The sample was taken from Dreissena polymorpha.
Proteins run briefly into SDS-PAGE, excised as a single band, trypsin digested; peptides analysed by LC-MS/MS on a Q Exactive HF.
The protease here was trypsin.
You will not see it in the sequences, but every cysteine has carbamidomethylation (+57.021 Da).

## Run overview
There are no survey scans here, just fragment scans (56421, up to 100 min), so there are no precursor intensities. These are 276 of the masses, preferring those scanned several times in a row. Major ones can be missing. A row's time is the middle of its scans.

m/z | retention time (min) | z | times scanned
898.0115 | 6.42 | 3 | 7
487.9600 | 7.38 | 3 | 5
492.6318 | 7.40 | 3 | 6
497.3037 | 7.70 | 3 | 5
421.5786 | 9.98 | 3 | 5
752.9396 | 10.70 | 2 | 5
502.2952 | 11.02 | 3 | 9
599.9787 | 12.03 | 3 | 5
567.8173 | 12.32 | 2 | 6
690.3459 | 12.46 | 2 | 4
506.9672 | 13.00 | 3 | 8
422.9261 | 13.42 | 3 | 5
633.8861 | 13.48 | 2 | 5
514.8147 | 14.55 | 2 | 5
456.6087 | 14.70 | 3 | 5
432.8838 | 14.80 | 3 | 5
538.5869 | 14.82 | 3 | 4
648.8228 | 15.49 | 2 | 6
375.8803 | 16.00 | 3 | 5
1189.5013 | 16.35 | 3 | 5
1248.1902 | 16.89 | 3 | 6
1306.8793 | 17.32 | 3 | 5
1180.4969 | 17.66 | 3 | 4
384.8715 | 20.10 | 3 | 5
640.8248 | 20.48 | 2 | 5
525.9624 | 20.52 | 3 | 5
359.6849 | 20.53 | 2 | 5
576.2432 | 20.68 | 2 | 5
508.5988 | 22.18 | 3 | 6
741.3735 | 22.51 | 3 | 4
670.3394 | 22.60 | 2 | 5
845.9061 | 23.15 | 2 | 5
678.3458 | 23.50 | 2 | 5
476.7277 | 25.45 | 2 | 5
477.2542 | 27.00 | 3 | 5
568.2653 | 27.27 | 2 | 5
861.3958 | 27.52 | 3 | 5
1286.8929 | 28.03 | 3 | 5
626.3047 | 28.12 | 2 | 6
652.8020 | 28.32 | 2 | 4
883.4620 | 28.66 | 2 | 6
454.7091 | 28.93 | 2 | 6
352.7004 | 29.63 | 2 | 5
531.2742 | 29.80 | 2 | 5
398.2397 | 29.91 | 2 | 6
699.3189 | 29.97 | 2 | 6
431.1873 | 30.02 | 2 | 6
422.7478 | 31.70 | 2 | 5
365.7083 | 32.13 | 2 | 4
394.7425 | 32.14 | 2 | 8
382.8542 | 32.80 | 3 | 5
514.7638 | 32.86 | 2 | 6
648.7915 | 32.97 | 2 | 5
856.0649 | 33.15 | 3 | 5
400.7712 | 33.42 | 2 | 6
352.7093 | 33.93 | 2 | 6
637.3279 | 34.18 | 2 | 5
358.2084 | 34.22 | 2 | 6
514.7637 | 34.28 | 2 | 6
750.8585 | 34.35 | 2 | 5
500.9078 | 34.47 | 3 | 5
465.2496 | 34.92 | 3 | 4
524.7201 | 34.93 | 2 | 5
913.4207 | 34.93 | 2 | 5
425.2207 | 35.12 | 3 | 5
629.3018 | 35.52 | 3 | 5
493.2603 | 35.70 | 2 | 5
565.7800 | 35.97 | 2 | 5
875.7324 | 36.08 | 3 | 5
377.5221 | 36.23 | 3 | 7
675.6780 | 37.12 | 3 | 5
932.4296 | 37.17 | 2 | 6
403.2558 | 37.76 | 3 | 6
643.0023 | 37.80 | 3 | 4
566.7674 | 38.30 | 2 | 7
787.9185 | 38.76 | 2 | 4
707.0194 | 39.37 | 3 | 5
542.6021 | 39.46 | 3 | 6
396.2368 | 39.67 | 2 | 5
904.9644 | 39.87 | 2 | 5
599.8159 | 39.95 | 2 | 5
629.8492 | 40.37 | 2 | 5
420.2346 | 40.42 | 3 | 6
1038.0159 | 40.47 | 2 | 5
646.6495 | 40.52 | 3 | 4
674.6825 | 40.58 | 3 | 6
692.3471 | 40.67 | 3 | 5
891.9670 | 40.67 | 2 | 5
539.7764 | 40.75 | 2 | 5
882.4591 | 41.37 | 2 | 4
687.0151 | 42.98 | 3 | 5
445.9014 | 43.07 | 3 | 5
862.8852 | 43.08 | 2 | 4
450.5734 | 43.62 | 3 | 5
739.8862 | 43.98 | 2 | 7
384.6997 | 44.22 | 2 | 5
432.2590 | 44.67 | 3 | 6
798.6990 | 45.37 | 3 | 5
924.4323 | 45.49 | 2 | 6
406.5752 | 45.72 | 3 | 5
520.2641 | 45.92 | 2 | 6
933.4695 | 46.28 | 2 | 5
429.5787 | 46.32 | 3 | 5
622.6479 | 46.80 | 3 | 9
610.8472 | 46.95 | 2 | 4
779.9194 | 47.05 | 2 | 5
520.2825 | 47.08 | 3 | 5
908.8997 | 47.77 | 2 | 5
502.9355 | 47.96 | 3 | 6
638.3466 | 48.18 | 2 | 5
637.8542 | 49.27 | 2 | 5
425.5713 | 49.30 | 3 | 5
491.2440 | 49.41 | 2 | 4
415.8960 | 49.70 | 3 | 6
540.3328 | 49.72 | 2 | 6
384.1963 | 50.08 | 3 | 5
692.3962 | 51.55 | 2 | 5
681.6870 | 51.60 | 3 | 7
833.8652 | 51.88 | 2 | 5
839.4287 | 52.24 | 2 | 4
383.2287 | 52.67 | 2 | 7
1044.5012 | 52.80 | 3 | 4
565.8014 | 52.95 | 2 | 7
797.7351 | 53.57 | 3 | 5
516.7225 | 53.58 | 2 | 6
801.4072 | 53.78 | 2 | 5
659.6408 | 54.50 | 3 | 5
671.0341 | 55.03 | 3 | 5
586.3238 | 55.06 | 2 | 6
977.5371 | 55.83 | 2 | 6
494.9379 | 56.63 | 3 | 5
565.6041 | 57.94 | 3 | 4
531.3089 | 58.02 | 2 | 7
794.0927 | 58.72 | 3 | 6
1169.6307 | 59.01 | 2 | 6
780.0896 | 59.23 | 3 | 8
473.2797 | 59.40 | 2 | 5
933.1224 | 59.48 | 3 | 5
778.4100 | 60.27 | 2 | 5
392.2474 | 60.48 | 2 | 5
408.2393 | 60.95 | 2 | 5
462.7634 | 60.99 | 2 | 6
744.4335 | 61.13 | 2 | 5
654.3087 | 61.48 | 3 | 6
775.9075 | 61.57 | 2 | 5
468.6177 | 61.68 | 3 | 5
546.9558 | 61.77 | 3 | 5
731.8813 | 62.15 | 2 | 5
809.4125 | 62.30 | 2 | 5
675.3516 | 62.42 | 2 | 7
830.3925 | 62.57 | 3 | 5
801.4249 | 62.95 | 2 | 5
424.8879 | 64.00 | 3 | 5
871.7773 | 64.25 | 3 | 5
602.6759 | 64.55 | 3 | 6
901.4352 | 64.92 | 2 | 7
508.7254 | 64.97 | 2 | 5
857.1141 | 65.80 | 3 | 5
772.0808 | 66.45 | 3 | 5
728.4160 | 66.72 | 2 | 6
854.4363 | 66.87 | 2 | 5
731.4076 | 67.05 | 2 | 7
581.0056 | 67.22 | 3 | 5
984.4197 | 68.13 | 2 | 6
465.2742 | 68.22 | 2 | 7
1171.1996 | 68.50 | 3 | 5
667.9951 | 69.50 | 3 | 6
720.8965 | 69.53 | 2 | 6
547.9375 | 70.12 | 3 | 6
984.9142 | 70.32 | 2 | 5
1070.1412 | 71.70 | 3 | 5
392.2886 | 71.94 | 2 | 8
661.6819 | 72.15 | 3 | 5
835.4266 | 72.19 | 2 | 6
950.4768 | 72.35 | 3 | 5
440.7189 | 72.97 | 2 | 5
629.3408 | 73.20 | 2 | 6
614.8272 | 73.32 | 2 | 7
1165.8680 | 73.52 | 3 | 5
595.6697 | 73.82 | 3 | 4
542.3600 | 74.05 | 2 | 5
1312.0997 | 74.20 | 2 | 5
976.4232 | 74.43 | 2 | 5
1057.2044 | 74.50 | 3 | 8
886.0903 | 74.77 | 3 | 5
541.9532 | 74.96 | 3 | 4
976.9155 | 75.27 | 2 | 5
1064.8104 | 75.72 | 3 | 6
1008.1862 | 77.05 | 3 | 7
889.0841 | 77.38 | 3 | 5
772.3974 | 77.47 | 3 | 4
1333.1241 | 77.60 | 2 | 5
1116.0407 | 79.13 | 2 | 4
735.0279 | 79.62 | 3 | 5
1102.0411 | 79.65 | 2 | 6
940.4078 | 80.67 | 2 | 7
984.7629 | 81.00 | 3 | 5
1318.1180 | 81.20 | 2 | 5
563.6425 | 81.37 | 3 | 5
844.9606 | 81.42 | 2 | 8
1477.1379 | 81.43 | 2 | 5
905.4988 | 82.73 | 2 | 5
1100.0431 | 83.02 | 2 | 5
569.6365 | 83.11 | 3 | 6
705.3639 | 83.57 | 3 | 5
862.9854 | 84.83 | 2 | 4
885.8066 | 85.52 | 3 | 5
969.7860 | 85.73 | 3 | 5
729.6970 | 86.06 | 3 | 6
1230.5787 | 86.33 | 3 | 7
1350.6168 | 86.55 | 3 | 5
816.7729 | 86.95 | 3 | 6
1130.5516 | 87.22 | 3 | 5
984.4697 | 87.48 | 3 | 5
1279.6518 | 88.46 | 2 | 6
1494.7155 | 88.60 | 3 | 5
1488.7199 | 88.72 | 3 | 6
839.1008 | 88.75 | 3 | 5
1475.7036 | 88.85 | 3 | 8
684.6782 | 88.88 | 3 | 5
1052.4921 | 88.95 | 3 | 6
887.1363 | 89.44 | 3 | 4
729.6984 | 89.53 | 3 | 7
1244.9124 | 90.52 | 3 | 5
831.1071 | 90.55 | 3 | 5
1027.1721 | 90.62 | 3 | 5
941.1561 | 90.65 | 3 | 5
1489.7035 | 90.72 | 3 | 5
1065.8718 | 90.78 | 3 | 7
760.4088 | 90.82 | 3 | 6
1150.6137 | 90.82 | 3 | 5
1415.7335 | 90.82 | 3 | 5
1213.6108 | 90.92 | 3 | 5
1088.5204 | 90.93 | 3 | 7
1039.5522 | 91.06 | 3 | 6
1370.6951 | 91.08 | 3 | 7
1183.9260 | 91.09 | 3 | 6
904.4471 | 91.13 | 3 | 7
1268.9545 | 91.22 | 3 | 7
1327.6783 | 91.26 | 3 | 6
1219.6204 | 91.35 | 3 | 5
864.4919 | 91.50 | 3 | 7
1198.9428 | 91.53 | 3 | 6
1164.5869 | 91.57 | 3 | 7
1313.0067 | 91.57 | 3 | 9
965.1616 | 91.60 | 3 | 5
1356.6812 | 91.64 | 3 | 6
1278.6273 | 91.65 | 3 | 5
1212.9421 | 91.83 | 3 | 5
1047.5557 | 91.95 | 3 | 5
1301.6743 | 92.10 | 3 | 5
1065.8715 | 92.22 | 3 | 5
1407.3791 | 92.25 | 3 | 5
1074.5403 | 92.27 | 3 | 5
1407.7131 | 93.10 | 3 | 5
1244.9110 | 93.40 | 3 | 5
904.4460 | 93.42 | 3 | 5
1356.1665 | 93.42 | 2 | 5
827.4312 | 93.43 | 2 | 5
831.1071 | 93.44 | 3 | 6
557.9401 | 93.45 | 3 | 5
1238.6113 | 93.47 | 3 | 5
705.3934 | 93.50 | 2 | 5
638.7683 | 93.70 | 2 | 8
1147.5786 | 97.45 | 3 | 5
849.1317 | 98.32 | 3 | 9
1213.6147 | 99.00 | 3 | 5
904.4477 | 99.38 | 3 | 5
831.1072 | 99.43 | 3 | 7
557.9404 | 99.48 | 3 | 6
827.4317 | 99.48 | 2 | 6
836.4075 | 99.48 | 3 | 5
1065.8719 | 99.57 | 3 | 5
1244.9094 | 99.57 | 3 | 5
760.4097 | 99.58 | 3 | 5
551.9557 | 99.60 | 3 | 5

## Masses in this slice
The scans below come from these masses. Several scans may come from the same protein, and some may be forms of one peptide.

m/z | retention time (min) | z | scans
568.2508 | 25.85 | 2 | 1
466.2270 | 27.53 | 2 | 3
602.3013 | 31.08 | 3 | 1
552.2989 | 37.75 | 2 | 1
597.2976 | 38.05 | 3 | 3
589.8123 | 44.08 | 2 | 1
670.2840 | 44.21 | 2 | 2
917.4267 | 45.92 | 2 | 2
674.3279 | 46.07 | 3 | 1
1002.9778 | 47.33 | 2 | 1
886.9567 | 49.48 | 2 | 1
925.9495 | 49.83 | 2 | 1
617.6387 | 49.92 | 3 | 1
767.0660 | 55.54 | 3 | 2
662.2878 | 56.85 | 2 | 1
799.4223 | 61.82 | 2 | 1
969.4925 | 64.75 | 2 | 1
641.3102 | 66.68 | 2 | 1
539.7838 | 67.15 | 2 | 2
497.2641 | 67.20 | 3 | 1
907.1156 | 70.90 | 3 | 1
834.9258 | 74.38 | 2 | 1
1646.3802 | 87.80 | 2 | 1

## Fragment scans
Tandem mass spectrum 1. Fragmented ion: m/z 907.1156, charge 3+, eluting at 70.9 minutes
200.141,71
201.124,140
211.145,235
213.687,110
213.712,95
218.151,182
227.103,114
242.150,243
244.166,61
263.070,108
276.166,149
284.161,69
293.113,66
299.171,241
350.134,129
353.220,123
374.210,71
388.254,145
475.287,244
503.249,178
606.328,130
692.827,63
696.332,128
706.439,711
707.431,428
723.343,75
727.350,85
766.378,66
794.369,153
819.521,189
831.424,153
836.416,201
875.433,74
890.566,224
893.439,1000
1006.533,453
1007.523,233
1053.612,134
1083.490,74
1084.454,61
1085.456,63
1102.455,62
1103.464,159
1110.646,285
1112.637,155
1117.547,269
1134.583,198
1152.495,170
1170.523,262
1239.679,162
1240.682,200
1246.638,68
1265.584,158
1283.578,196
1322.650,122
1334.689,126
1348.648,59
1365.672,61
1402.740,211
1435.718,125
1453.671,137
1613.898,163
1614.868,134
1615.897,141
Likeliest peptide: GLQVVEHCCSITSLQLGETMSGIAK via the M+1 peak (prob. 0.99)
Protein: methylmalonate-semialdehyde dehydrogenase (CoA acylating) (DPMN_094828, A0A9D4L5R8)
Peak labels: y2-H2O (200.141) | y2-NH3 (201.124) | y2 (218.151) | internal LQ (242.150) | b3 (299.171) | y4 (388.254) | y5 (475.287) | y6 (606.328) | b12(2+) (692.827) | y8 (836.416) | y9-H2O (875.433) | y9 (893.439) | y10 (1006.533) | b9 (1083.490) | y11-NH3 (1117.547) | y11 (1134.583) | b10-H2O (1152.495) | b10 (1170.523) | b11-H2O (1265.584) | b11 (1283.578) | y24-NH3(2+) (1322.650) | y13 (1334.689) | y14 (1435.718) | b13-H2O (1453.671)

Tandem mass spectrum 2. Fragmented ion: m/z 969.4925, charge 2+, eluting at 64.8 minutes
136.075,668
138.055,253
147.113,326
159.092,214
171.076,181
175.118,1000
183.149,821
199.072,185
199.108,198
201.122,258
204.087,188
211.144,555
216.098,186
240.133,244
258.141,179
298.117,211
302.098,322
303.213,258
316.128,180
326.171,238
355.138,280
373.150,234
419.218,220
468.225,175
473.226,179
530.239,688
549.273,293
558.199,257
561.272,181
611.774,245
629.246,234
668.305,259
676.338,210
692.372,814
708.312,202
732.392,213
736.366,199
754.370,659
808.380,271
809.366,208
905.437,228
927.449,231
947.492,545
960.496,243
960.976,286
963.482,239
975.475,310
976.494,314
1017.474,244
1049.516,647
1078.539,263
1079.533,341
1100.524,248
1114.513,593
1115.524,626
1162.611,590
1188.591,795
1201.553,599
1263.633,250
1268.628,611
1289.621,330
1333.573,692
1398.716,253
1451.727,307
Likeliest peptide: no confident match

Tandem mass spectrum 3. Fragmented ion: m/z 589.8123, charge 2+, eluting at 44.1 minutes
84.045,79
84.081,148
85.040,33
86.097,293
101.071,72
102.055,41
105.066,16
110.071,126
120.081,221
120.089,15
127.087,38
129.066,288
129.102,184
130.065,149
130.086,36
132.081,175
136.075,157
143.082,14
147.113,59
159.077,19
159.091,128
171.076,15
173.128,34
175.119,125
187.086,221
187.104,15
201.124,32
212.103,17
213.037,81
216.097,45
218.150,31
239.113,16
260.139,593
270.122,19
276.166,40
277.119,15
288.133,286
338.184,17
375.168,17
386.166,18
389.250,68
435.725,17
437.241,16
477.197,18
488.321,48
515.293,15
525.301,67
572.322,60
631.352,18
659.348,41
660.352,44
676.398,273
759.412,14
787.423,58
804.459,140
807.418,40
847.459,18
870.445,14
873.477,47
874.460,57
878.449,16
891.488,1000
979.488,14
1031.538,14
Likeliest peptide: TWSQSTVLTR (prob. 0.99)
Protein: methylmalonate-semialdehyde dehydrogenase (CoA acylating) (DPMN_094828, A0A9D4L5R8)
Peak labels: Imm-Q-NH3 (84.045) | Imm-L/I (86.097) | Imm-Q (101.071) | Imm-W (159.091) | internal TV-CO (173.128) | y1 (175.119) | internal TV (201.124) | internal SQ (216.097) | a2 (260.139) | b2-H2O (270.122) | y2 (276.166) | b2 (288.133) | b3 (375.168) | y3 (389.250) | y8-H2O(2+) (437.241) | y4 (488.321) | y6 (676.398) | y7-NH3 (787.423) | y7 (804.459) | y8-H2O (873.477) | y8-NH3 (874.460) | y8 (891.488)

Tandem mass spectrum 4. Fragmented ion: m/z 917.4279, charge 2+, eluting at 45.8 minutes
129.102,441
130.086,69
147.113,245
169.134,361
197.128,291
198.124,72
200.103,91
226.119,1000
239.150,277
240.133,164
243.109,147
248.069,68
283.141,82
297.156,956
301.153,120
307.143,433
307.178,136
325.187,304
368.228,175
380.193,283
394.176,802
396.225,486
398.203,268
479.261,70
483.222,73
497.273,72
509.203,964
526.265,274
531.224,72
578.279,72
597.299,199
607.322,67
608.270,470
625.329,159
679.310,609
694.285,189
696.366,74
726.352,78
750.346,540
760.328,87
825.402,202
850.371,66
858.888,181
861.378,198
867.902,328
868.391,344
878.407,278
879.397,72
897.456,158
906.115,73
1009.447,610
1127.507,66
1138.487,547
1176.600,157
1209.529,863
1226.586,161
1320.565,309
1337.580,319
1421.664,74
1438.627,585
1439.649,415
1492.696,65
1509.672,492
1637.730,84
Likeliest peptide: VPQATQAEMQAAVDSCK (prob. 0.99)
Protein: methylmalonate-semialdehyde dehydrogenase (CoA acylating) (DPMN_094828, A0A9D4L5R8)
Peak labels: y1-H2O (129.102) | y1-NH3 (130.086) | y1 (147.113) | a2 (169.134) | b2 (197.128) | internal PQ-CO (198.124) | internal QA (200.103) | internal PQ (226.119) | internal SC (248.069) | internal QAT-H2O (283.141) | internal PQA (297.156) | internal QAT (301.153) | y2 (307.143) | b3-H2O (307.178) | b3 (325.187) | a4 (368.228) | y3 (394.176) | b4 (396.225) | internal PQAT (398.203) | b5-H2O (479.261) | b5 (497.273) | y4 (509.203) | internal PQATQ (526.265) | internal PQATQA (597.299) | b6-H2O (607.322) | y5 (608.270) | b6 (625.329) | y6 (679.310) | b7 (696.366) | y7 (750.346) | b8 (825.402) | y16-H2O(2+) (858.888) | y8-NH3 (861.378) | y16(2+) (867.902) | y8 (878.407) | y9 (1009.447) | y10 (1138.487) | y11 (1209.529) | b12 (1226.586) | y12-NH3 (1320.565) | y12 (1337.580) | y13 (1438.627) | y14 (1509.672) | y15 (1637.730)

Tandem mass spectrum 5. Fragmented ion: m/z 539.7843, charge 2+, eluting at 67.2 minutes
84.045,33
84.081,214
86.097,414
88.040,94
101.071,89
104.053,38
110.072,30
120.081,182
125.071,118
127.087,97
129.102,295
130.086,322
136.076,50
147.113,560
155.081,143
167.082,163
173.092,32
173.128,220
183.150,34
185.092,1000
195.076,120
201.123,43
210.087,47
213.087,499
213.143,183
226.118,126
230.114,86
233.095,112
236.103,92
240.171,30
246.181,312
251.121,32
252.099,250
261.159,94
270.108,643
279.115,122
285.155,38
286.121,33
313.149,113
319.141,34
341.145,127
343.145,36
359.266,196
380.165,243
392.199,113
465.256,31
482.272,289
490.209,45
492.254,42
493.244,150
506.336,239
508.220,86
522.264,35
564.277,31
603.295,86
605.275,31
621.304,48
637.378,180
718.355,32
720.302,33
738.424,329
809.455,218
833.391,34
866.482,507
Likeliest peptide: DPGATMFLVK (prob. 0.99)
Protein: methylmalonate-semialdehyde dehydrogenase (CoA acylating) (DPMN_094828, A0A9D4L5R8)
Peak labels: Imm-K-NH3 (84.081) | Imm-L/I (86.097) | a1 (88.040) | Imm-M (104.053) | Imm-F (120.081) | internal PG-CO (127.087) | y1-H2O (129.102) | y1-NH3 (130.086) | y1 (147.113) | internal PG (155.081) | internal AT (173.092) | a2 (185.092) | b2-H2O (195.076) | b2 (213.087) | internal PGA (226.118) | internal GAT (230.114) | internal TM (233.095) | y2 (246.181) | internal MF-CO (251.121) | b3-H2O (252.099) | internal FL (261.159) | b3 (270.108) | internal MF (279.115) | a4 (313.149) | b4 (341.145) | y3 (359.266) | internal TMF (380.165) | internal MFL (392.199) | y9(2+) (482.272) | internal TMFL (493.244) | y4 (506.336) | internal PGATMF (605.275) | y5 (637.378) | b7 (720.302) | y6 (738.424) | y7 (809.455) | b8 (833.391) | y8 (866.482)

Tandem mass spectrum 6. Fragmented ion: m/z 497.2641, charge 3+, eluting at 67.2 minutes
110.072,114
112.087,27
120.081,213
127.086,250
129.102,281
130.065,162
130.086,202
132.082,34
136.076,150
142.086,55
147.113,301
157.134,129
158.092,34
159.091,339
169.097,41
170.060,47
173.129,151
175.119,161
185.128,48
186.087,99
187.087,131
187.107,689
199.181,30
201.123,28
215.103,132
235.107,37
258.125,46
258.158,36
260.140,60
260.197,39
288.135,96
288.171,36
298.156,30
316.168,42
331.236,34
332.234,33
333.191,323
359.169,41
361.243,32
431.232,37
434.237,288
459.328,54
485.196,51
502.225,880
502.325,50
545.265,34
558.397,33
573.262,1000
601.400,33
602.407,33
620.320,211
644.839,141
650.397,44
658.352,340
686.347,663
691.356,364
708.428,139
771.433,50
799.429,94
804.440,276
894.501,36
Likeliest peptide: RTEDAIIAWTWK (prob. 0.99)
Protein: Uncharacterized protein (DPMN_035213, A0A9D4M745)
Peak labels: Imm-R-NH3 (112.087) | y1-H2O (129.102) | y1-NH3 (130.086) | y1 (147.113) | internal AI-CO (157.134) | Imm-W (159.091) | internal AI (185.128) | internal AW (258.125) | b2 (258.158) | internal WT-CO (260.140) | internal WT (288.135) | y2-NH3 (316.168) | y2 (333.191) | internal AWT (359.169) | y3 (434.237) | b4-NH3 (485.196) | b4 (502.225) | a5 (545.265) | b5 (573.262) | y4 (620.320) | a6 (658.352) | b6 (686.347) | y5 (691.356) | a7 (771.433) | b7 (799.429) | y6 (804.440)

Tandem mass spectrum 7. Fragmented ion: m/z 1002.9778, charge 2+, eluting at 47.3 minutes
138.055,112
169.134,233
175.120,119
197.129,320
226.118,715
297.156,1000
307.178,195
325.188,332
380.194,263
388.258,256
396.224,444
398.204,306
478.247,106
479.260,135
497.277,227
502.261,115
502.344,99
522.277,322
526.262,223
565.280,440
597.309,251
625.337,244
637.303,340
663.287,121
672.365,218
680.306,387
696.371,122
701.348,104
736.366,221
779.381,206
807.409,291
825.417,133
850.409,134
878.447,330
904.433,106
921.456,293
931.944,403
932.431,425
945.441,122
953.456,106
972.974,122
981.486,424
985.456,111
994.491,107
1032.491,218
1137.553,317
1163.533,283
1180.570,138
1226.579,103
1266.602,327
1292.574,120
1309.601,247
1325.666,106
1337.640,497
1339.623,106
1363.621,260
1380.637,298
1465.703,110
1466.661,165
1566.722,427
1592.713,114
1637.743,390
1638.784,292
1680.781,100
Compared with scan 4, the neutral mass is about 171.10 Da heavier. Shared peaks include that scan's b2, b3, b4, b5, b6, b7, b8 and b12. Moved by the same mass: that scan's y2 to 478.247 (y3 here), y3 to 565.280 (y4 here), y4 to 680.306 (y5 here), y5 to 779.381 (y6 here), y6 to 850.409 (y7 here).
Likeliest peptide: VPQATQAEMQAAVDSCK[+43.0058]K (prob. 0.90)
Protein: methylmalonate-semialdehyde dehydrogenase (CoA acylating) (DPMN_094828, A0A9D4L5R8)
Peak labels: a2 (169.134) | b2 (197.129) | internal PQ (226.118) | internal PQA (297.156) | b3-H2O (307.178) | b3 (325.188) | b4 (396.224) | internal PQAT (398.204) | y3 (478.247) | b5-H2O (479.260) | b5 (497.277) | internal PQATQ (526.262) | y4 (565.280) | b6 (625.337) | y5-NH3 (663.287) | y5 (680.306) | b7 (696.371) | y6 (779.381) | b8-H2O (807.409) | b8 (825.417) | y7 (850.409) | y8-NH3 (904.433) | y8 (921.456) | y17(2+) (953.456) | precursor-NH3(2+) (994.491) | y9-NH3 (1032.491) | b11-H2O (1137.553) | y10-NH3 (1163.533) | y10 (1180.570) | b12 (1226.579) | y11-NH3 (1292.574) | y11 (1309.601) | b13 (1325.666) | y12-NH3 (1363.621) | y12 (1380.637) | y14-NH3 (1592.713) | y15 (1680.781)

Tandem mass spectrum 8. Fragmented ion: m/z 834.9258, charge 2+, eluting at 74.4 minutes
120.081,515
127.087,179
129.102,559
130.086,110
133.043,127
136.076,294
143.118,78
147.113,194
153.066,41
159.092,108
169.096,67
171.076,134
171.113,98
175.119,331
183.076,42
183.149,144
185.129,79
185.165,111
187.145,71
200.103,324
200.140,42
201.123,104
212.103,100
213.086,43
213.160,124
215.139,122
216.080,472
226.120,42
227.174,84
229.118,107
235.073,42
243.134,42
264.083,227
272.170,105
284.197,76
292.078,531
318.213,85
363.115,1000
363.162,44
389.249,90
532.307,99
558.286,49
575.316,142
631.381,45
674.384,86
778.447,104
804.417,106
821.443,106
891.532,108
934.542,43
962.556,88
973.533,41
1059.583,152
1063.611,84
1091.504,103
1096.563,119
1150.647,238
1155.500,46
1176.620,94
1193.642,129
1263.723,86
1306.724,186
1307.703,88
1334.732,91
Likeliest peptide: CMALSTALFVGEAK[+43.0058]K (prob. 0.85)
Protein: methylmalonate-semialdehyde dehydrogenase (CoA acylating) (DPMN_094828, A0A9D4L5R8)
Peak labels: Imm-F (120.081) | y1-H2O (129.102) | y1-NH3 (130.086) | a1 (133.043) | y1 (147.113) | internal AL (185.129) | internal LS (201.123) | a2 (264.083) | b2 (292.078) | y2 (318.213) | b3 (363.115) | y3 (389.249) | y5-NH3 (558.286) | y5 (575.316) | y6 (674.384) | y7-NH3 (804.417) | y7 (821.443) | y8 (934.542) | y11-NH3 (1176.620) | y11 (1193.642) | y12 (1306.724)

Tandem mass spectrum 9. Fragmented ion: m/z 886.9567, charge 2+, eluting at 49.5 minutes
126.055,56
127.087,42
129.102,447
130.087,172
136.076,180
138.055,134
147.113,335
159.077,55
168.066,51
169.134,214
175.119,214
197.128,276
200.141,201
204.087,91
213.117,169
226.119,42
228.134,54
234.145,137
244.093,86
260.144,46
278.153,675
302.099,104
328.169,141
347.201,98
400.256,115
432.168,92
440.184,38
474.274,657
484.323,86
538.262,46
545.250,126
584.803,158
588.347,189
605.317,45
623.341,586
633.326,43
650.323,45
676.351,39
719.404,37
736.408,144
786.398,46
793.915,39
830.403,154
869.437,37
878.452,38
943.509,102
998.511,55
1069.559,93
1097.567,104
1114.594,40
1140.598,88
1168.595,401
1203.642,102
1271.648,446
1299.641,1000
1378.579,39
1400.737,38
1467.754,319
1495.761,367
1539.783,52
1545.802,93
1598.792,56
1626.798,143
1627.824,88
Likeliest peptide: GEDATVTRPAVAMPVMK (prob. 0.95)
Protein: methylmalonate-semialdehyde dehydrogenase (CoA acylating) (DPMN_094828, A0A9D4L5R8)
Peak labels: y1-H2O (129.102) | y1-NH3 (130.087) | y1 (147.113) | a2 (159.077) | internal PV-CO (169.134) | internal PV (197.128) | y2-H2O (260.144) | y2 (278.153) | b3 (302.099) | internal MPV (328.169) | y4 (474.274) | b12(2+) (584.803) | y5 (605.317) | b13(2+) (650.323) | y6 (676.351) | y14(2+) (736.408) | y15(2+) (793.915) | b8 (830.403) | precursor-NH3(2+) (878.452) | y9 (943.509) | a11 (1069.559) | b11 (1097.567) | a12 (1140.598) | b12 (1168.595) | a13 (1271.648) | b13 (1299.641) | b15 (1495.761) | b16 (1626.798)

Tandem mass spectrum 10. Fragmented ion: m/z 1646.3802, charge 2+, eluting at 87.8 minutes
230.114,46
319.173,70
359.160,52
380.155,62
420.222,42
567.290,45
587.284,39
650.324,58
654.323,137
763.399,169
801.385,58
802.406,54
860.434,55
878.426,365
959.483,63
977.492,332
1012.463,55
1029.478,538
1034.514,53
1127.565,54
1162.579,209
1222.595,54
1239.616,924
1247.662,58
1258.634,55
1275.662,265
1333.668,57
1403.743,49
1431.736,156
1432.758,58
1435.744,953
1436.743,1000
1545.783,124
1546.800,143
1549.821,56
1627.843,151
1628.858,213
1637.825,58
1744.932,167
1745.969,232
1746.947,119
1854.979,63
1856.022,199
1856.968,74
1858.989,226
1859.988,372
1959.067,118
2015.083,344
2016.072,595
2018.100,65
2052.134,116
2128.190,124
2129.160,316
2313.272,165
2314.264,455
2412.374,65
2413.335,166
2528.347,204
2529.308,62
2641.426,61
Likeliest peptide: KYTQEIDVGQIGVN[+0.9840]VPIPVPLPMFSFTGSR via the M+1 peak (prob. 0.55); KYTQEIDVGQIGVNVPIPVPLPMFSFTGSR via the M+2 peak (prob. 0.35)
Protein: methylmalonate-semialdehyde dehydrogenase (CoA acylating) (DPMN_094828, A0A9D4L5R8)
Peak labels (top candidate): internal TQ (230.114) | y3 (319.173) | internal TQE (359.160) | y4 (420.222) | y5 (567.290) | b5 (650.324) | y6 (654.323) | b6 (763.399) | y7 (801.385) | b7 (878.426) | b8-H2O (959.483) | b8 (977.492) | y9-NH3 (1012.463) | y9 (1029.478) | b9 (1034.514) | b10 (1162.579) | y11-NH3 (1222.595) | y11 (1239.616) | a11 (1247.662) | b11-NH3 (1258.634) | b11 (1275.662) | b13 (1431.736) | y13 (1435.744) | y13 isotope (1436.743) | b14 (1546.800) | b29-H2O(2+) (1549.821) | b15-H2O (1627.843) | y15-NH3 (1628.858) | y16 (1744.932) | y17 (1859.988) | y18 (1959.067) | y19 (2016.072) | b19 (2052.134) | y20 (2129.160) | y22 (2314.264) | y23 (2413.335) | y24 (2528.347) | y25 (2641.426)

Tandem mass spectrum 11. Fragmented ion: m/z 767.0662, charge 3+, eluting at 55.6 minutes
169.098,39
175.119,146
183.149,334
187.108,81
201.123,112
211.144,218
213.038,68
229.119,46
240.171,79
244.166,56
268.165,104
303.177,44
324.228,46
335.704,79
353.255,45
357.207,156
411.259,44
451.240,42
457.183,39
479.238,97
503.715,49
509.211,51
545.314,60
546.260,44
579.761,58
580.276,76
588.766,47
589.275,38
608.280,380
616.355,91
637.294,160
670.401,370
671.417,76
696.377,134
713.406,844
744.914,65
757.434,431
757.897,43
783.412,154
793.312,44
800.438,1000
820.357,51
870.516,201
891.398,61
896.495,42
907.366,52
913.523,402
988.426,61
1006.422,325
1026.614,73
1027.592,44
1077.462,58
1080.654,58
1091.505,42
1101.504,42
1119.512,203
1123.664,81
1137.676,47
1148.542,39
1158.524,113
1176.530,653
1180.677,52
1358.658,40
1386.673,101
Likeliest peptide: VNAGHEPDADLGPLISPAAK[+43.0058]QR (prob. 0.90)
Protein: methylmalonate-semialdehyde dehydrogenase (CoA acylating) (DPMN_094828, A0A9D4L5R8)
Peak labels: internal PA (169.098) | y1 (175.119) | internal PL-CO (183.149) | internal IS (201.123) | internal PL (211.144) | internal DL (229.119) | internal LGP (268.165) | y2 (303.177) | internal PLI (324.228) | y6(2+) (357.207) | internal PLIS (411.259) | a5 (451.240) | b5 (479.238) | b10(2+) (503.715) | y4 (545.314) | b12-H2O(2+) (579.761) | b12(2+) (588.766) | b6 (608.280) | y5 (616.355) | b13(2+) (637.294) | y6-NH3 (696.377) | y6 (713.406) | y7-NH3 (783.412) | y7 (800.438) | b8 (820.357) | b9 (891.398) | y8-NH3 (896.495) | y8 (913.523) | b10-H2O (988.426) | b10 (1006.422) | y9 (1026.614) | b11-H2O (1101.504) | b11 (1119.512) | y10 (1123.664) | a12 (1148.542) | b12-H2O (1158.524) | b12 (1176.530) | y11 (1180.677) | b14 (1386.673)

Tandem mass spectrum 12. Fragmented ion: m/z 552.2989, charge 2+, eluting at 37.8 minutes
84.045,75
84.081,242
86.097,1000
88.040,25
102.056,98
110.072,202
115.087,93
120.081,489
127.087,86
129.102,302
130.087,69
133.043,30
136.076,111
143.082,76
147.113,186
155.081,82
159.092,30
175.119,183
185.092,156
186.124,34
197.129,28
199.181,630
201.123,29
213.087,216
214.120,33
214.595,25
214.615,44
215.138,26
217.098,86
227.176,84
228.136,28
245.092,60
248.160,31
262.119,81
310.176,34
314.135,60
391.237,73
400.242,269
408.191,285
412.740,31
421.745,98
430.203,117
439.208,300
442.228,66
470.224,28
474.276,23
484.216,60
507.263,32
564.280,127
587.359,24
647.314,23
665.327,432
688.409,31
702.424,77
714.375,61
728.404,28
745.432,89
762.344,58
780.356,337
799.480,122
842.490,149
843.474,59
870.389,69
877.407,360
Likeliest peptide: FNPGTLQK[+43.0058]R (prob. 0.70)
Protein: alpha-L-fucosidase (DPMN_150075, A0A9D4J1P8), if the peptide is right
Peak labels: Imm-Q-NH3 (84.045) | Imm-L/I (86.097) | Imm-F (120.081) | y1 (175.119) | b2-NH3 (245.092) | b2 (262.119) | y7-H2O(2+) (412.740) | y7(2+) (421.745) | y3 (474.276) | y4 (587.359) | y5 (688.409) | y6-NH3 (728.404) | y6 (745.432) | y7 (842.490)

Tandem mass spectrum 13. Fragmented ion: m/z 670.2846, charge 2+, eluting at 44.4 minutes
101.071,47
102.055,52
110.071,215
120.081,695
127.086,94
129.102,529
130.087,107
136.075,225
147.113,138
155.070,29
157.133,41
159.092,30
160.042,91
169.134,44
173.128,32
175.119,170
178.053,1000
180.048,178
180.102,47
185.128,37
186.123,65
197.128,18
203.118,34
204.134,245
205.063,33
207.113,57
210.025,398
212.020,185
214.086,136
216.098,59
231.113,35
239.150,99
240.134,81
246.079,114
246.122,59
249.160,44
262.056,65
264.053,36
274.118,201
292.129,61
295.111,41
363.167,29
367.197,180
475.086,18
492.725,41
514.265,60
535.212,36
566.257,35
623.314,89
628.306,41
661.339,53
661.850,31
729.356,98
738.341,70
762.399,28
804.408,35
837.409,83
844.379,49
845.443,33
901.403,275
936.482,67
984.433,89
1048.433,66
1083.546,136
Likeliest peptide: GSFM[+15.9949]GDTNFYGK (prob. 0.99)
Protein: methylmalonate-semialdehyde dehydrogenase (CoA acylating) (DPMN_094828, A0A9D4L5R8)
Peak labels: Imm-F (120.081) | y1-H2O (129.102) | y1-NH3 (130.087) | Imm-Y (136.075) | y1 (147.113) | y2-H2O (186.123) | y2 (204.134) | b3-H2O (274.118) | b3 (292.129) | internal TNF (363.167) | y3 (367.197) | y4 (514.265) | y5 (628.306) | y6 (729.356) | y7 (844.379) | y8 (901.403) | y9-CH4SO (984.433) | y9 (1048.433)
Probable second peptide in the scan: QKFVVDVGYER [z=2] - y1 (175.119) | y5 (623.314) | y6 (738.341) | y7 (837.409) | y8 (936.482) | y9 (1083.546)

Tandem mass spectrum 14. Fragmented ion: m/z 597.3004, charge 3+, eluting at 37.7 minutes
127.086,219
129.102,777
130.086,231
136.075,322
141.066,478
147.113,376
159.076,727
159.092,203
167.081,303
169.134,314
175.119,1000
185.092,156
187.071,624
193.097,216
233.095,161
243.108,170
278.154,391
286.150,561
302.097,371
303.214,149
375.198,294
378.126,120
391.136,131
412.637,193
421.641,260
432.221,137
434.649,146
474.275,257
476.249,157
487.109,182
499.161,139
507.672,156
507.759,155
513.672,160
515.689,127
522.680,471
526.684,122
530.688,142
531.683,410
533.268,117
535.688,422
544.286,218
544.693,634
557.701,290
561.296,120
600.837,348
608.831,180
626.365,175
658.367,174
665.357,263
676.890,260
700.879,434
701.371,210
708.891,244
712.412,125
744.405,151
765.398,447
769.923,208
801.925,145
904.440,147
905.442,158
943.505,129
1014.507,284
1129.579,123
Likeliest peptide: GEDATVTRPAVAM[+15.9949]PVMK via the M+1 peak (prob. 0.90)
Protein: methylmalonate-semialdehyde dehydrogenase (CoA acylating) (DPMN_094828, A0A9D4L5R8)
Peak labels: y1-H2O (129.102) | y1-NH3 (130.086) | y1 (147.113) | a2 (159.076) | b2 (187.071) | y2 (278.154) | b3 (302.097) | y4 (474.275) | y11(2+) (608.831) | y12-CH4SO(2+) (626.365) | y12(2+) (658.367) | y13-CH4SO(2+) (676.890) | y13(2+) (708.891) | y14-CH4SO(2+) (712.412) | y14(2+) (744.405) | y15-CH4SO(2+) (769.923) | y15(2+) (801.925)

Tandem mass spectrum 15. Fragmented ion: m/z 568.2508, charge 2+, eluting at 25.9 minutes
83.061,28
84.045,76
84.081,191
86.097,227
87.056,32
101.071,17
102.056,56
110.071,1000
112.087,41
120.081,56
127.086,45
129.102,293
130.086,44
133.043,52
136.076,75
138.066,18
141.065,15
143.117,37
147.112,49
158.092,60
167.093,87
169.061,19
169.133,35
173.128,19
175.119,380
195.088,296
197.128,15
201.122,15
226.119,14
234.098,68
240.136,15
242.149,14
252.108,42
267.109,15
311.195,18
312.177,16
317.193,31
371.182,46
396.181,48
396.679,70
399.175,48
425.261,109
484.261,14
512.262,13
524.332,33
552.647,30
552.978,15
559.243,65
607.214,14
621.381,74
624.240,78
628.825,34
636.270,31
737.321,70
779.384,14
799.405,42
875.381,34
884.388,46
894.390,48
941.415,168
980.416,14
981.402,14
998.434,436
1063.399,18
Likeliest peptide: HGGFLSCSDR (prob. 0.99)
Protein: alpha-L-fucosidase (DPMN_150075, A0A9D4J1P8)
Peak labels: Imm-L/I (86.097) | Imm-H (110.071) | Imm-R-NH3 (112.087) | Imm-F (120.081) | Imm-C(cam) (133.043) | y1-NH3 (158.092) | a2 (167.093) | internal LS-CO (173.128) | y1 (175.119) | b2 (195.088) | internal LS (201.122) | b3-H2O (234.098) | b3 (252.108) | a4 (371.182) | b4 (399.175) | b5 (512.262) | precursor-H2O(2+) (559.243) | y5-NH3 (607.214) | y5 (624.240) | y6 (737.321) | y7 (884.388) | y8 (941.415) | y9-H2O (980.416) | y9-NH3 (981.402) | y9 (998.434)

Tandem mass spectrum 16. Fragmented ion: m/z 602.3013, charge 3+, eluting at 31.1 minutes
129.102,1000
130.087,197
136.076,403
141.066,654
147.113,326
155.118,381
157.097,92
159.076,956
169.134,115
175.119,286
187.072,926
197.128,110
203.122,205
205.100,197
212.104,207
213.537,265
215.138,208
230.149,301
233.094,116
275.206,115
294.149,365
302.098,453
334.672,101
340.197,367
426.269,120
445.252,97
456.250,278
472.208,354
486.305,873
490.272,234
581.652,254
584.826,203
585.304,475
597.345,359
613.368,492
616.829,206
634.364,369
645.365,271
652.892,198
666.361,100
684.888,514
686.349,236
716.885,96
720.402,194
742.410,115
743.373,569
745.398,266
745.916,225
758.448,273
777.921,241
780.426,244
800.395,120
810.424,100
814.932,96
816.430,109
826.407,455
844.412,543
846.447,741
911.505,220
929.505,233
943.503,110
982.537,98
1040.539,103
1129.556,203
Likeliest peptide: GEDATVTRPAVAM[+15.9949]PVM[+15.9949]K (prob. 0.99)
Protein: methylmalonate-semialdehyde dehydrogenase (CoA acylating) (DPMN_094828, A0A9D4L5R8)
Peak labels: y1-H2O (129.102) | y1-NH3 (130.087) | y1 (147.113) | a2 (159.076) | b2 (187.072) | y2-CH4SO (230.149) | y2 (294.149) | b3 (302.098) | y4-CH4SO (426.269) | y4 (490.272) | y11-CH4SO(2+) (584.826) | y11(2+) (616.829) | y12-CH4SO(2+) (634.364) | y12(2+) (666.361) | y13-CH4SO(2+) (684.888) | y13(2+) (716.885) | y9-CH4SO (911.505)

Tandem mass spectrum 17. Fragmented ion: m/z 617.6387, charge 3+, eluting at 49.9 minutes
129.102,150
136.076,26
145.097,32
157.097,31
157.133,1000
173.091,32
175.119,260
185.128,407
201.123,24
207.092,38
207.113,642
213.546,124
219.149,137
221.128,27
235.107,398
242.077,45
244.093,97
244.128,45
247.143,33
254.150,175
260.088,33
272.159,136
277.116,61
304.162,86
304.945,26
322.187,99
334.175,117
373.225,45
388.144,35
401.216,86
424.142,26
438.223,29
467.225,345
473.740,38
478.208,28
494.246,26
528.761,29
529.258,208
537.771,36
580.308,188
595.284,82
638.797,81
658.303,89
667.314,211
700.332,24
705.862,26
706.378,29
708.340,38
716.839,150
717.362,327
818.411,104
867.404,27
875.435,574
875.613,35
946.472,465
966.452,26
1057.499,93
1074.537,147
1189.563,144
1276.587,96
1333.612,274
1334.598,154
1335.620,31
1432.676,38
Likeliest peptide: AISFVGSDQAGTHIYER (prob. 0.99)
Protein: methylmalonate-semialdehyde dehydrogenase (CoA acylating) (DPMN_094828, A0A9D4L5R8)
Peak labels: internal VG-CO (129.102) | Imm-Y (136.076) | internal VG (157.097) | a2 (157.133) | y1 (175.119) | b2 (185.128) | internal IS (201.123) | internal SF-CO (207.113) | internal FV-CO (219.149) | internal SF (235.107) | internal GSD-H2O (242.077) | internal DQ (244.093) | internal VGS (244.128) | internal FV (247.143) | b3-H2O (254.150) | internal GSD (260.088) | b3 (272.159) | y2 (304.162) | internal SFV (334.175) | internal GSDQ (388.144) | b4-H2O (401.216) | y7(2+) (438.223) | y3 (467.225) | y8(2+) (473.740) | y9-H2O(2+) (528.761) | y9-NH3(2+) (529.258) | y9(2+) (537.771) | y4 (580.308) | y10(2+) (595.284) | y11(2+) (638.797) | y12-H2O(2+) (658.303) | y12(2+) (667.314) | y5-NH3 (700.332) | y13-NH3(2+) (708.340) | y13(2+) (716.839) | y5 (717.362) | y6 (818.411) | y7 (875.435) | y8 (946.472) | y9-NH3 (1057.499) | y9 (1074.537) | y10 (1189.563) | y11 (1276.587) | y12 (1333.612) | y13 (1432.676)

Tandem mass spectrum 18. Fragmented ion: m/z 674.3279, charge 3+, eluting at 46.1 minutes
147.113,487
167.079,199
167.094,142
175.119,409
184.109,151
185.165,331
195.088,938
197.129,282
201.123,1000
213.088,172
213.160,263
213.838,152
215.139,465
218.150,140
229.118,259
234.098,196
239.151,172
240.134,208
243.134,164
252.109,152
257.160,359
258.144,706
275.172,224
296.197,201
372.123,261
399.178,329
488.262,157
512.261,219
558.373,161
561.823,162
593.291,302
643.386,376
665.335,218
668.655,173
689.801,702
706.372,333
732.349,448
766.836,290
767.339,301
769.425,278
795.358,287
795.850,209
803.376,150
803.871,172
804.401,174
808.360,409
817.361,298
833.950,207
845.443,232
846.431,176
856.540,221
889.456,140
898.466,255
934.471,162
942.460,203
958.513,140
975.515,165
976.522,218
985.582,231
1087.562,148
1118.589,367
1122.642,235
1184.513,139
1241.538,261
Compared with scan 15, the neutral mass is about 885.47 Da heavier. Recurring here: scan 15's b2, b3, b4 and b5.
Likeliest peptide: HGGFLSCSDRFNPGTLQK (prob. 0.99)
Protein: alpha-L-fucosidase (DPMN_150075, A0A9D4J1P8)
Peak labels: y1 (147.113) | a2 (167.094) | b2 (195.088) | b3-H2O (234.098) | b3 (252.109) | y2-H2O (257.160) | y2-NH3 (258.144) | y2 (275.172) | b4 (399.178) | b5 (512.261) | precursor-NH3(3+) (668.655) | b12(2+) (689.801) | b14(2+) (766.836) | b14(2+) isotope (767.339) | b15-H2O(2+) (808.360) | b15(2+) (817.361) | y17(2+) (942.460)

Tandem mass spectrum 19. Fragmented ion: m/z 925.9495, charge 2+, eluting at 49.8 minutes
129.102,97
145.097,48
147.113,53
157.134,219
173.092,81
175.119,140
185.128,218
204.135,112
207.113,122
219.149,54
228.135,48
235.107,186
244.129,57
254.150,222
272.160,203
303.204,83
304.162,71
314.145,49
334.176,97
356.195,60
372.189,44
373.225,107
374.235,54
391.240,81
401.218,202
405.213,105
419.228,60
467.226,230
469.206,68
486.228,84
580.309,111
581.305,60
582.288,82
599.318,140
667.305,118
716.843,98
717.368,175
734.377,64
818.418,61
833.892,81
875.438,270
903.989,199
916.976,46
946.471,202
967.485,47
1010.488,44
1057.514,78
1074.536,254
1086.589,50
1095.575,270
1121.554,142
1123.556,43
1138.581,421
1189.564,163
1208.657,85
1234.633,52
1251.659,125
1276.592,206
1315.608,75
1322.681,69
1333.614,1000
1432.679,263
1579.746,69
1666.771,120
The same neutral mass as scan 17, at another charge and at about the same time. Recurring here: that scan's y8, y9, y10, y11, y12, y12(2+), y13 and y13(2+).
Likeliest peptide: AISFVGSDQAGTHIYER (prob. 0.90)
Protein: methylmalonate-semialdehyde dehydrogenase (CoA acylating) (DPMN_094828, A0A9D4L5R8)
Peak labels: a2 (157.134) | y1 (175.119) | b2 (185.128) | internal SF-CO (207.113) | internal SF (235.107) | internal VGS (244.129) | b3-H2O (254.150) | b3 (272.160) | y2 (304.162) | internal SFV (334.176) | b4-H2O (401.218) | b4 (419.228) | y3 (467.226) | y4 (580.309) | y12(2+) (667.305) | y13(2+) (716.843) | y5 (717.368) | y6 (818.418) | y15(2+) (833.892) | y7 (875.438) | y8 (946.471) | y9-NH3 (1057.514) | y9 (1074.536) | y10 (1189.564) | y11 (1276.592) | y12-H2O (1315.608) | y12 (1333.614) | y13 (1432.679) | y14 (1579.746) | y15 (1666.771)

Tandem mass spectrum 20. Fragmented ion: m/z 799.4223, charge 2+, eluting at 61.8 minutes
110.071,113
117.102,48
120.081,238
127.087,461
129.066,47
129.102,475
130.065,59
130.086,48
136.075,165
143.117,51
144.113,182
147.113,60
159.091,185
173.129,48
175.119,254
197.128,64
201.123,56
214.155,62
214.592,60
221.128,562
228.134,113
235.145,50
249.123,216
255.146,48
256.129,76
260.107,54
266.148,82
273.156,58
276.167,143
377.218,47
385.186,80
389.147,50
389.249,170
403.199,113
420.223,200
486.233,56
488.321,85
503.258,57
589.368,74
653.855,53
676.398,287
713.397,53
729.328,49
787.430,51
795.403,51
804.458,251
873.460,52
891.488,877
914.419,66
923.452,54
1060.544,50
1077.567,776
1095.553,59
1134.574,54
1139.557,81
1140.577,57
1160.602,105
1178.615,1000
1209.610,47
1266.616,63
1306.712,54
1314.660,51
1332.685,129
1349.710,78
Compared with scan 3, this peptide measures about 419.22 Da heavier. Recurring here: scan 3's y1, y2, y3, y4, y6, y7 and y8.
Likeliest peptide: TFK[+43.0058]TWSQSTVLTR (prob. 0.90)
Protein: methylmalonate-semialdehyde dehydrogenase (CoA acylating) (DPMN_094828, A0A9D4L5R8)
Peak labels: Imm-F (120.081) | Imm-W (159.091) | internal TV-CO (173.129) | y1 (175.119) | internal TV (201.123) | a2 (221.128) | b2 (249.123) | internal K[+43.0058]T-H2O (255.146) | internal K[+43.0058]T (273.156) | y2 (276.167) | y3 (389.249) | b3-NH3 (403.199) | b3 (420.223) | y4 (488.321) | b4-H2O (503.258) | y5 (589.368) | y6 (676.398) | y7-NH3 (787.430) | y7 (804.458) | y8 (891.488) | y9-NH3 (1060.544) | y9 (1077.567) | y10-H2O (1160.602) | y10 (1178.615) | y11-NH3 (1332.685) | y11 (1349.710)

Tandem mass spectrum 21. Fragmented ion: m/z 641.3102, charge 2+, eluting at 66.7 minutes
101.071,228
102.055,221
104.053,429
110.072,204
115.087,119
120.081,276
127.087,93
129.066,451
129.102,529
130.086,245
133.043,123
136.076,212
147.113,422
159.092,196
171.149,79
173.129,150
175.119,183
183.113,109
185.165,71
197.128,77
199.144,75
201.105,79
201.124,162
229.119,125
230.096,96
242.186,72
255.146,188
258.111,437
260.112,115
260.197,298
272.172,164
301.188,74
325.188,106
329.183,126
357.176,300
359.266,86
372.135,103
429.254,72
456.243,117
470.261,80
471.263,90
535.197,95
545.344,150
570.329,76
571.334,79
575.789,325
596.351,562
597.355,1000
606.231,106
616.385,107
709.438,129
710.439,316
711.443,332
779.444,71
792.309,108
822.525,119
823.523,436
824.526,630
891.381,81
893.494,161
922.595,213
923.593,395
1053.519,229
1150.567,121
Likeliest peptide: MPCNYAWVLK (prob. 0.99)
Protein: alpha-L-fucosidase (DPMN_150075, A0A9D4J1P8)
Peak labels: Imm-M (104.053) | y1-H2O (129.102) | y1-NH3 (130.086) | Imm-C(cam) (133.043) | Imm-Y (136.076) | y1 (147.113) | Imm-W (159.092) | a2 (201.105) | y2-H2O (242.186) | y2 (260.197) | y3 (359.266) | internal PCN (372.135) | internal PCNY (535.197) | y4 (545.344) | y9(2+) (575.789) | internal PCNYA (606.231) | y5 (616.385) | y6 (779.444) | internal PCNYAW (792.309) | y7 (893.494) | y8 (1053.519) | y9 (1150.567)

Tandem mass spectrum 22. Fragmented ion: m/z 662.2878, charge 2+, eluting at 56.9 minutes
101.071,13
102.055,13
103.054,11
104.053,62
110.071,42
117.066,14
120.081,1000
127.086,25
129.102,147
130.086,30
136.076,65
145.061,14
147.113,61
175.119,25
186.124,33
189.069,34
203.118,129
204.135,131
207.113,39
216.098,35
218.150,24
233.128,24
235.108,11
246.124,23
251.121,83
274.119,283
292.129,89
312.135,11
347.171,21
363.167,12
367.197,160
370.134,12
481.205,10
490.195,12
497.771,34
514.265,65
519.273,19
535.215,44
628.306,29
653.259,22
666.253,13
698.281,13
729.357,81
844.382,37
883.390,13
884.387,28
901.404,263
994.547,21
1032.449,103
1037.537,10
Against scan 13, this peptide measures about 15.99 Da lighter. The peaks in common include scan 13's y1, y2, y3, y4, y5, y6, y7 and y8. Shifted by that mass: that scan's y9 to 1032.449.
Likeliest peptide: GSFMGDTNFYGK (prob. 0.99)
Protein: methylmalonate-semialdehyde dehydrogenase (CoA acylating) (DPMN_094828, A0A9D4L5R8)
Peak labels: Imm-M (104.053) | a2 (117.066) | Imm-F (120.081) | y1-H2O (129.102) | y1-NH3 (130.086) | Imm-Y (136.076) | b2 (145.061) | y1 (147.113) | y2-H2O (186.124) | internal MG (189.069) | y2 (204.135) | internal SF-CO (207.113) | internal TN (216.098) | internal SF (235.108) | b3-H2O (274.119) | b3 (292.129) | internal TNF (363.167) | y3 (367.197) | y4 (514.265) | y5 (628.306) | y6 (729.357) | y7 (844.382) | y8-H2O (883.390) | y8-NH3 (884.387) | y8 (901.404) | y9 (1032.449)

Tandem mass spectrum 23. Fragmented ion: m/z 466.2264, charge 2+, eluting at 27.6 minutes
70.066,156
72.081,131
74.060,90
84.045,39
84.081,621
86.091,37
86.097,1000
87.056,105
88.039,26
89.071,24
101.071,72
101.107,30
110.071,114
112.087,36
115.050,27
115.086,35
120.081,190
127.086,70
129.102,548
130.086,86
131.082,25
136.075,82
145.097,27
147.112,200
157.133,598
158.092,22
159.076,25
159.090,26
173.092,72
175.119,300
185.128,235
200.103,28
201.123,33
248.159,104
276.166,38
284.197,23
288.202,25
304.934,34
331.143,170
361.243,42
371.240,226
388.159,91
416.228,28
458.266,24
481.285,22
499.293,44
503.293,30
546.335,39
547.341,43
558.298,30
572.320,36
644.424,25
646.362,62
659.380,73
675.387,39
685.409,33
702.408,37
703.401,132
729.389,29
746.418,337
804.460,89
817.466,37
Likeliest peptide: no peptide assigned

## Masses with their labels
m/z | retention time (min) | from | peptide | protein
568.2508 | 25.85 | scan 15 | HGGFLSCSDR | alpha-L-fucosidase (A0A9D4J1P8)
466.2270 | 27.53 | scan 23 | no label | -
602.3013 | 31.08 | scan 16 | GEDATVTRPAVAM[+15.9949]PVM[+15.9949]K | methylmalonate-semialdehyde dehydrogenase (CoA acylating) (A0A9D4L5R8)
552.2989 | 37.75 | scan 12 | FNPGTLQK[+43.0058]R (uncertain) | alpha-L-fucosidase (A0A9D4J1P8), if the peptide is right
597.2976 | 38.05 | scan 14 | GEDATVTRPAVAM[+15.9949]PVMK via the M+1 peak | methylmalonate-semialdehyde dehydrogenase (CoA acylating) (A0A9D4L5R8)
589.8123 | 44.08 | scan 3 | TWSQSTVLTR | methylmalonate-semialdehyde dehydrogenase (CoA acylating) (A0A9D4L5R8)
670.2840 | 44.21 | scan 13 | GSFM[+15.9949]GDTNFYGK | methylmalonate-semialdehyde dehydrogenase (CoA acylating) (A0A9D4L5R8)
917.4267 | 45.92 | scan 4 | VPQATQAEMQAAVDSCK | methylmalonate-semialdehyde dehydrogenase (CoA acylating) (A0A9D4L5R8)
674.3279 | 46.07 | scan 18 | HGGFLSCSDRFNPGTLQK | alpha-L-fucosidase (A0A9D4J1P8)
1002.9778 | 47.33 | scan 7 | VPQATQAEMQAAVDSCK[+43.0058]K | methylmalonate-semialdehyde dehydrogenase (CoA acylating) (A0A9D4L5R8)
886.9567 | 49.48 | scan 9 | GEDATVTRPAVAMPVMK | methylmalonate-semialdehyde dehydrogenase (CoA acylating) (A0A9D4L5R8)
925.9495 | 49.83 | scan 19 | AISFVGSDQAGTHIYER | methylmalonate-semialdehyde dehydrogenase (CoA acylating) (A0A9D4L5R8)
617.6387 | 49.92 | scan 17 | AISFVGSDQAGTHIYER | methylmalonate-semialdehyde dehydrogenase (CoA acylating) (A0A9D4L5R8)
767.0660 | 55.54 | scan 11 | VNAGHEPDADLGPLISPAAK[+43.0058]QR | methylmalonate-semialdehyde dehydrogenase (CoA acylating) (A0A9D4L5R8)
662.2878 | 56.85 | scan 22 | GSFMGDTNFYGK | methylmalonate-semialdehyde dehydrogenase (CoA acylating) (A0A9D4L5R8)
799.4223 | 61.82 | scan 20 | TFK[+43.0058]TWSQSTVLTR | methylmalonate-semialdehyde dehydrogenase (CoA acylating) (A0A9D4L5R8)
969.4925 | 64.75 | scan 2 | no label | -
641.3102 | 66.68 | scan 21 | MPCNYAWVLK | alpha-L-fucosidase (A0A9D4J1P8)
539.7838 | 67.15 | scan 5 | DPGATMFLVK | methylmalonate-semialdehyde dehydrogenase (CoA acylating) (A0A9D4L5R8)
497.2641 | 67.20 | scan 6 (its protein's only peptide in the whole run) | RTEDAIIAWTWK | Uncharacterized protein (A0A9D4M745) (rests on one peptide)
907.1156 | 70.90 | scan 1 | GLQVVEHCCSITSLQLGETMSGIAK via the M+1 peak | methylmalonate-semialdehyde dehydrogenase (CoA acylating) (A0A9D4L5R8)
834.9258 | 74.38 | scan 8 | CMALSTALFVGEAK[+43.0058]K | methylmalonate-semialdehyde dehydrogenase (CoA acylating) (A0A9D4L5R8)
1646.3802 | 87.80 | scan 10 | KYTQEIDVGQIGVN[+0.9840]VPIPVPLPMFSFTGSR via the M+1 peak (uncertain) | methylmalonate-semialdehyde dehydrogenase (CoA acylating) (A0A9D4L5R8)

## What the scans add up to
- Scans 1, 3, 4, 5, 7, 8, 9, 10, 11, 13, 14, 16, 17, 19, 20 and 22: 12 peptides of methylmalonate-semialdehyde dehydrogenase (CoA acylating) (DPMN_094828, A0A9D4L5R8). These scans cover residues 59-89, 129-153, 202-211, 244-260, 305-319, 333-354, 447-488 and 506-522 of its 522 residues.
- Scans 15, 18 and 21: 3 peptides of alpha-L-fucosidase (DPMN_150075, A0A9D4J1P8). These scans cover residues 258-275 and 444-453 of its 458 residues. Scan 12 may belong here too.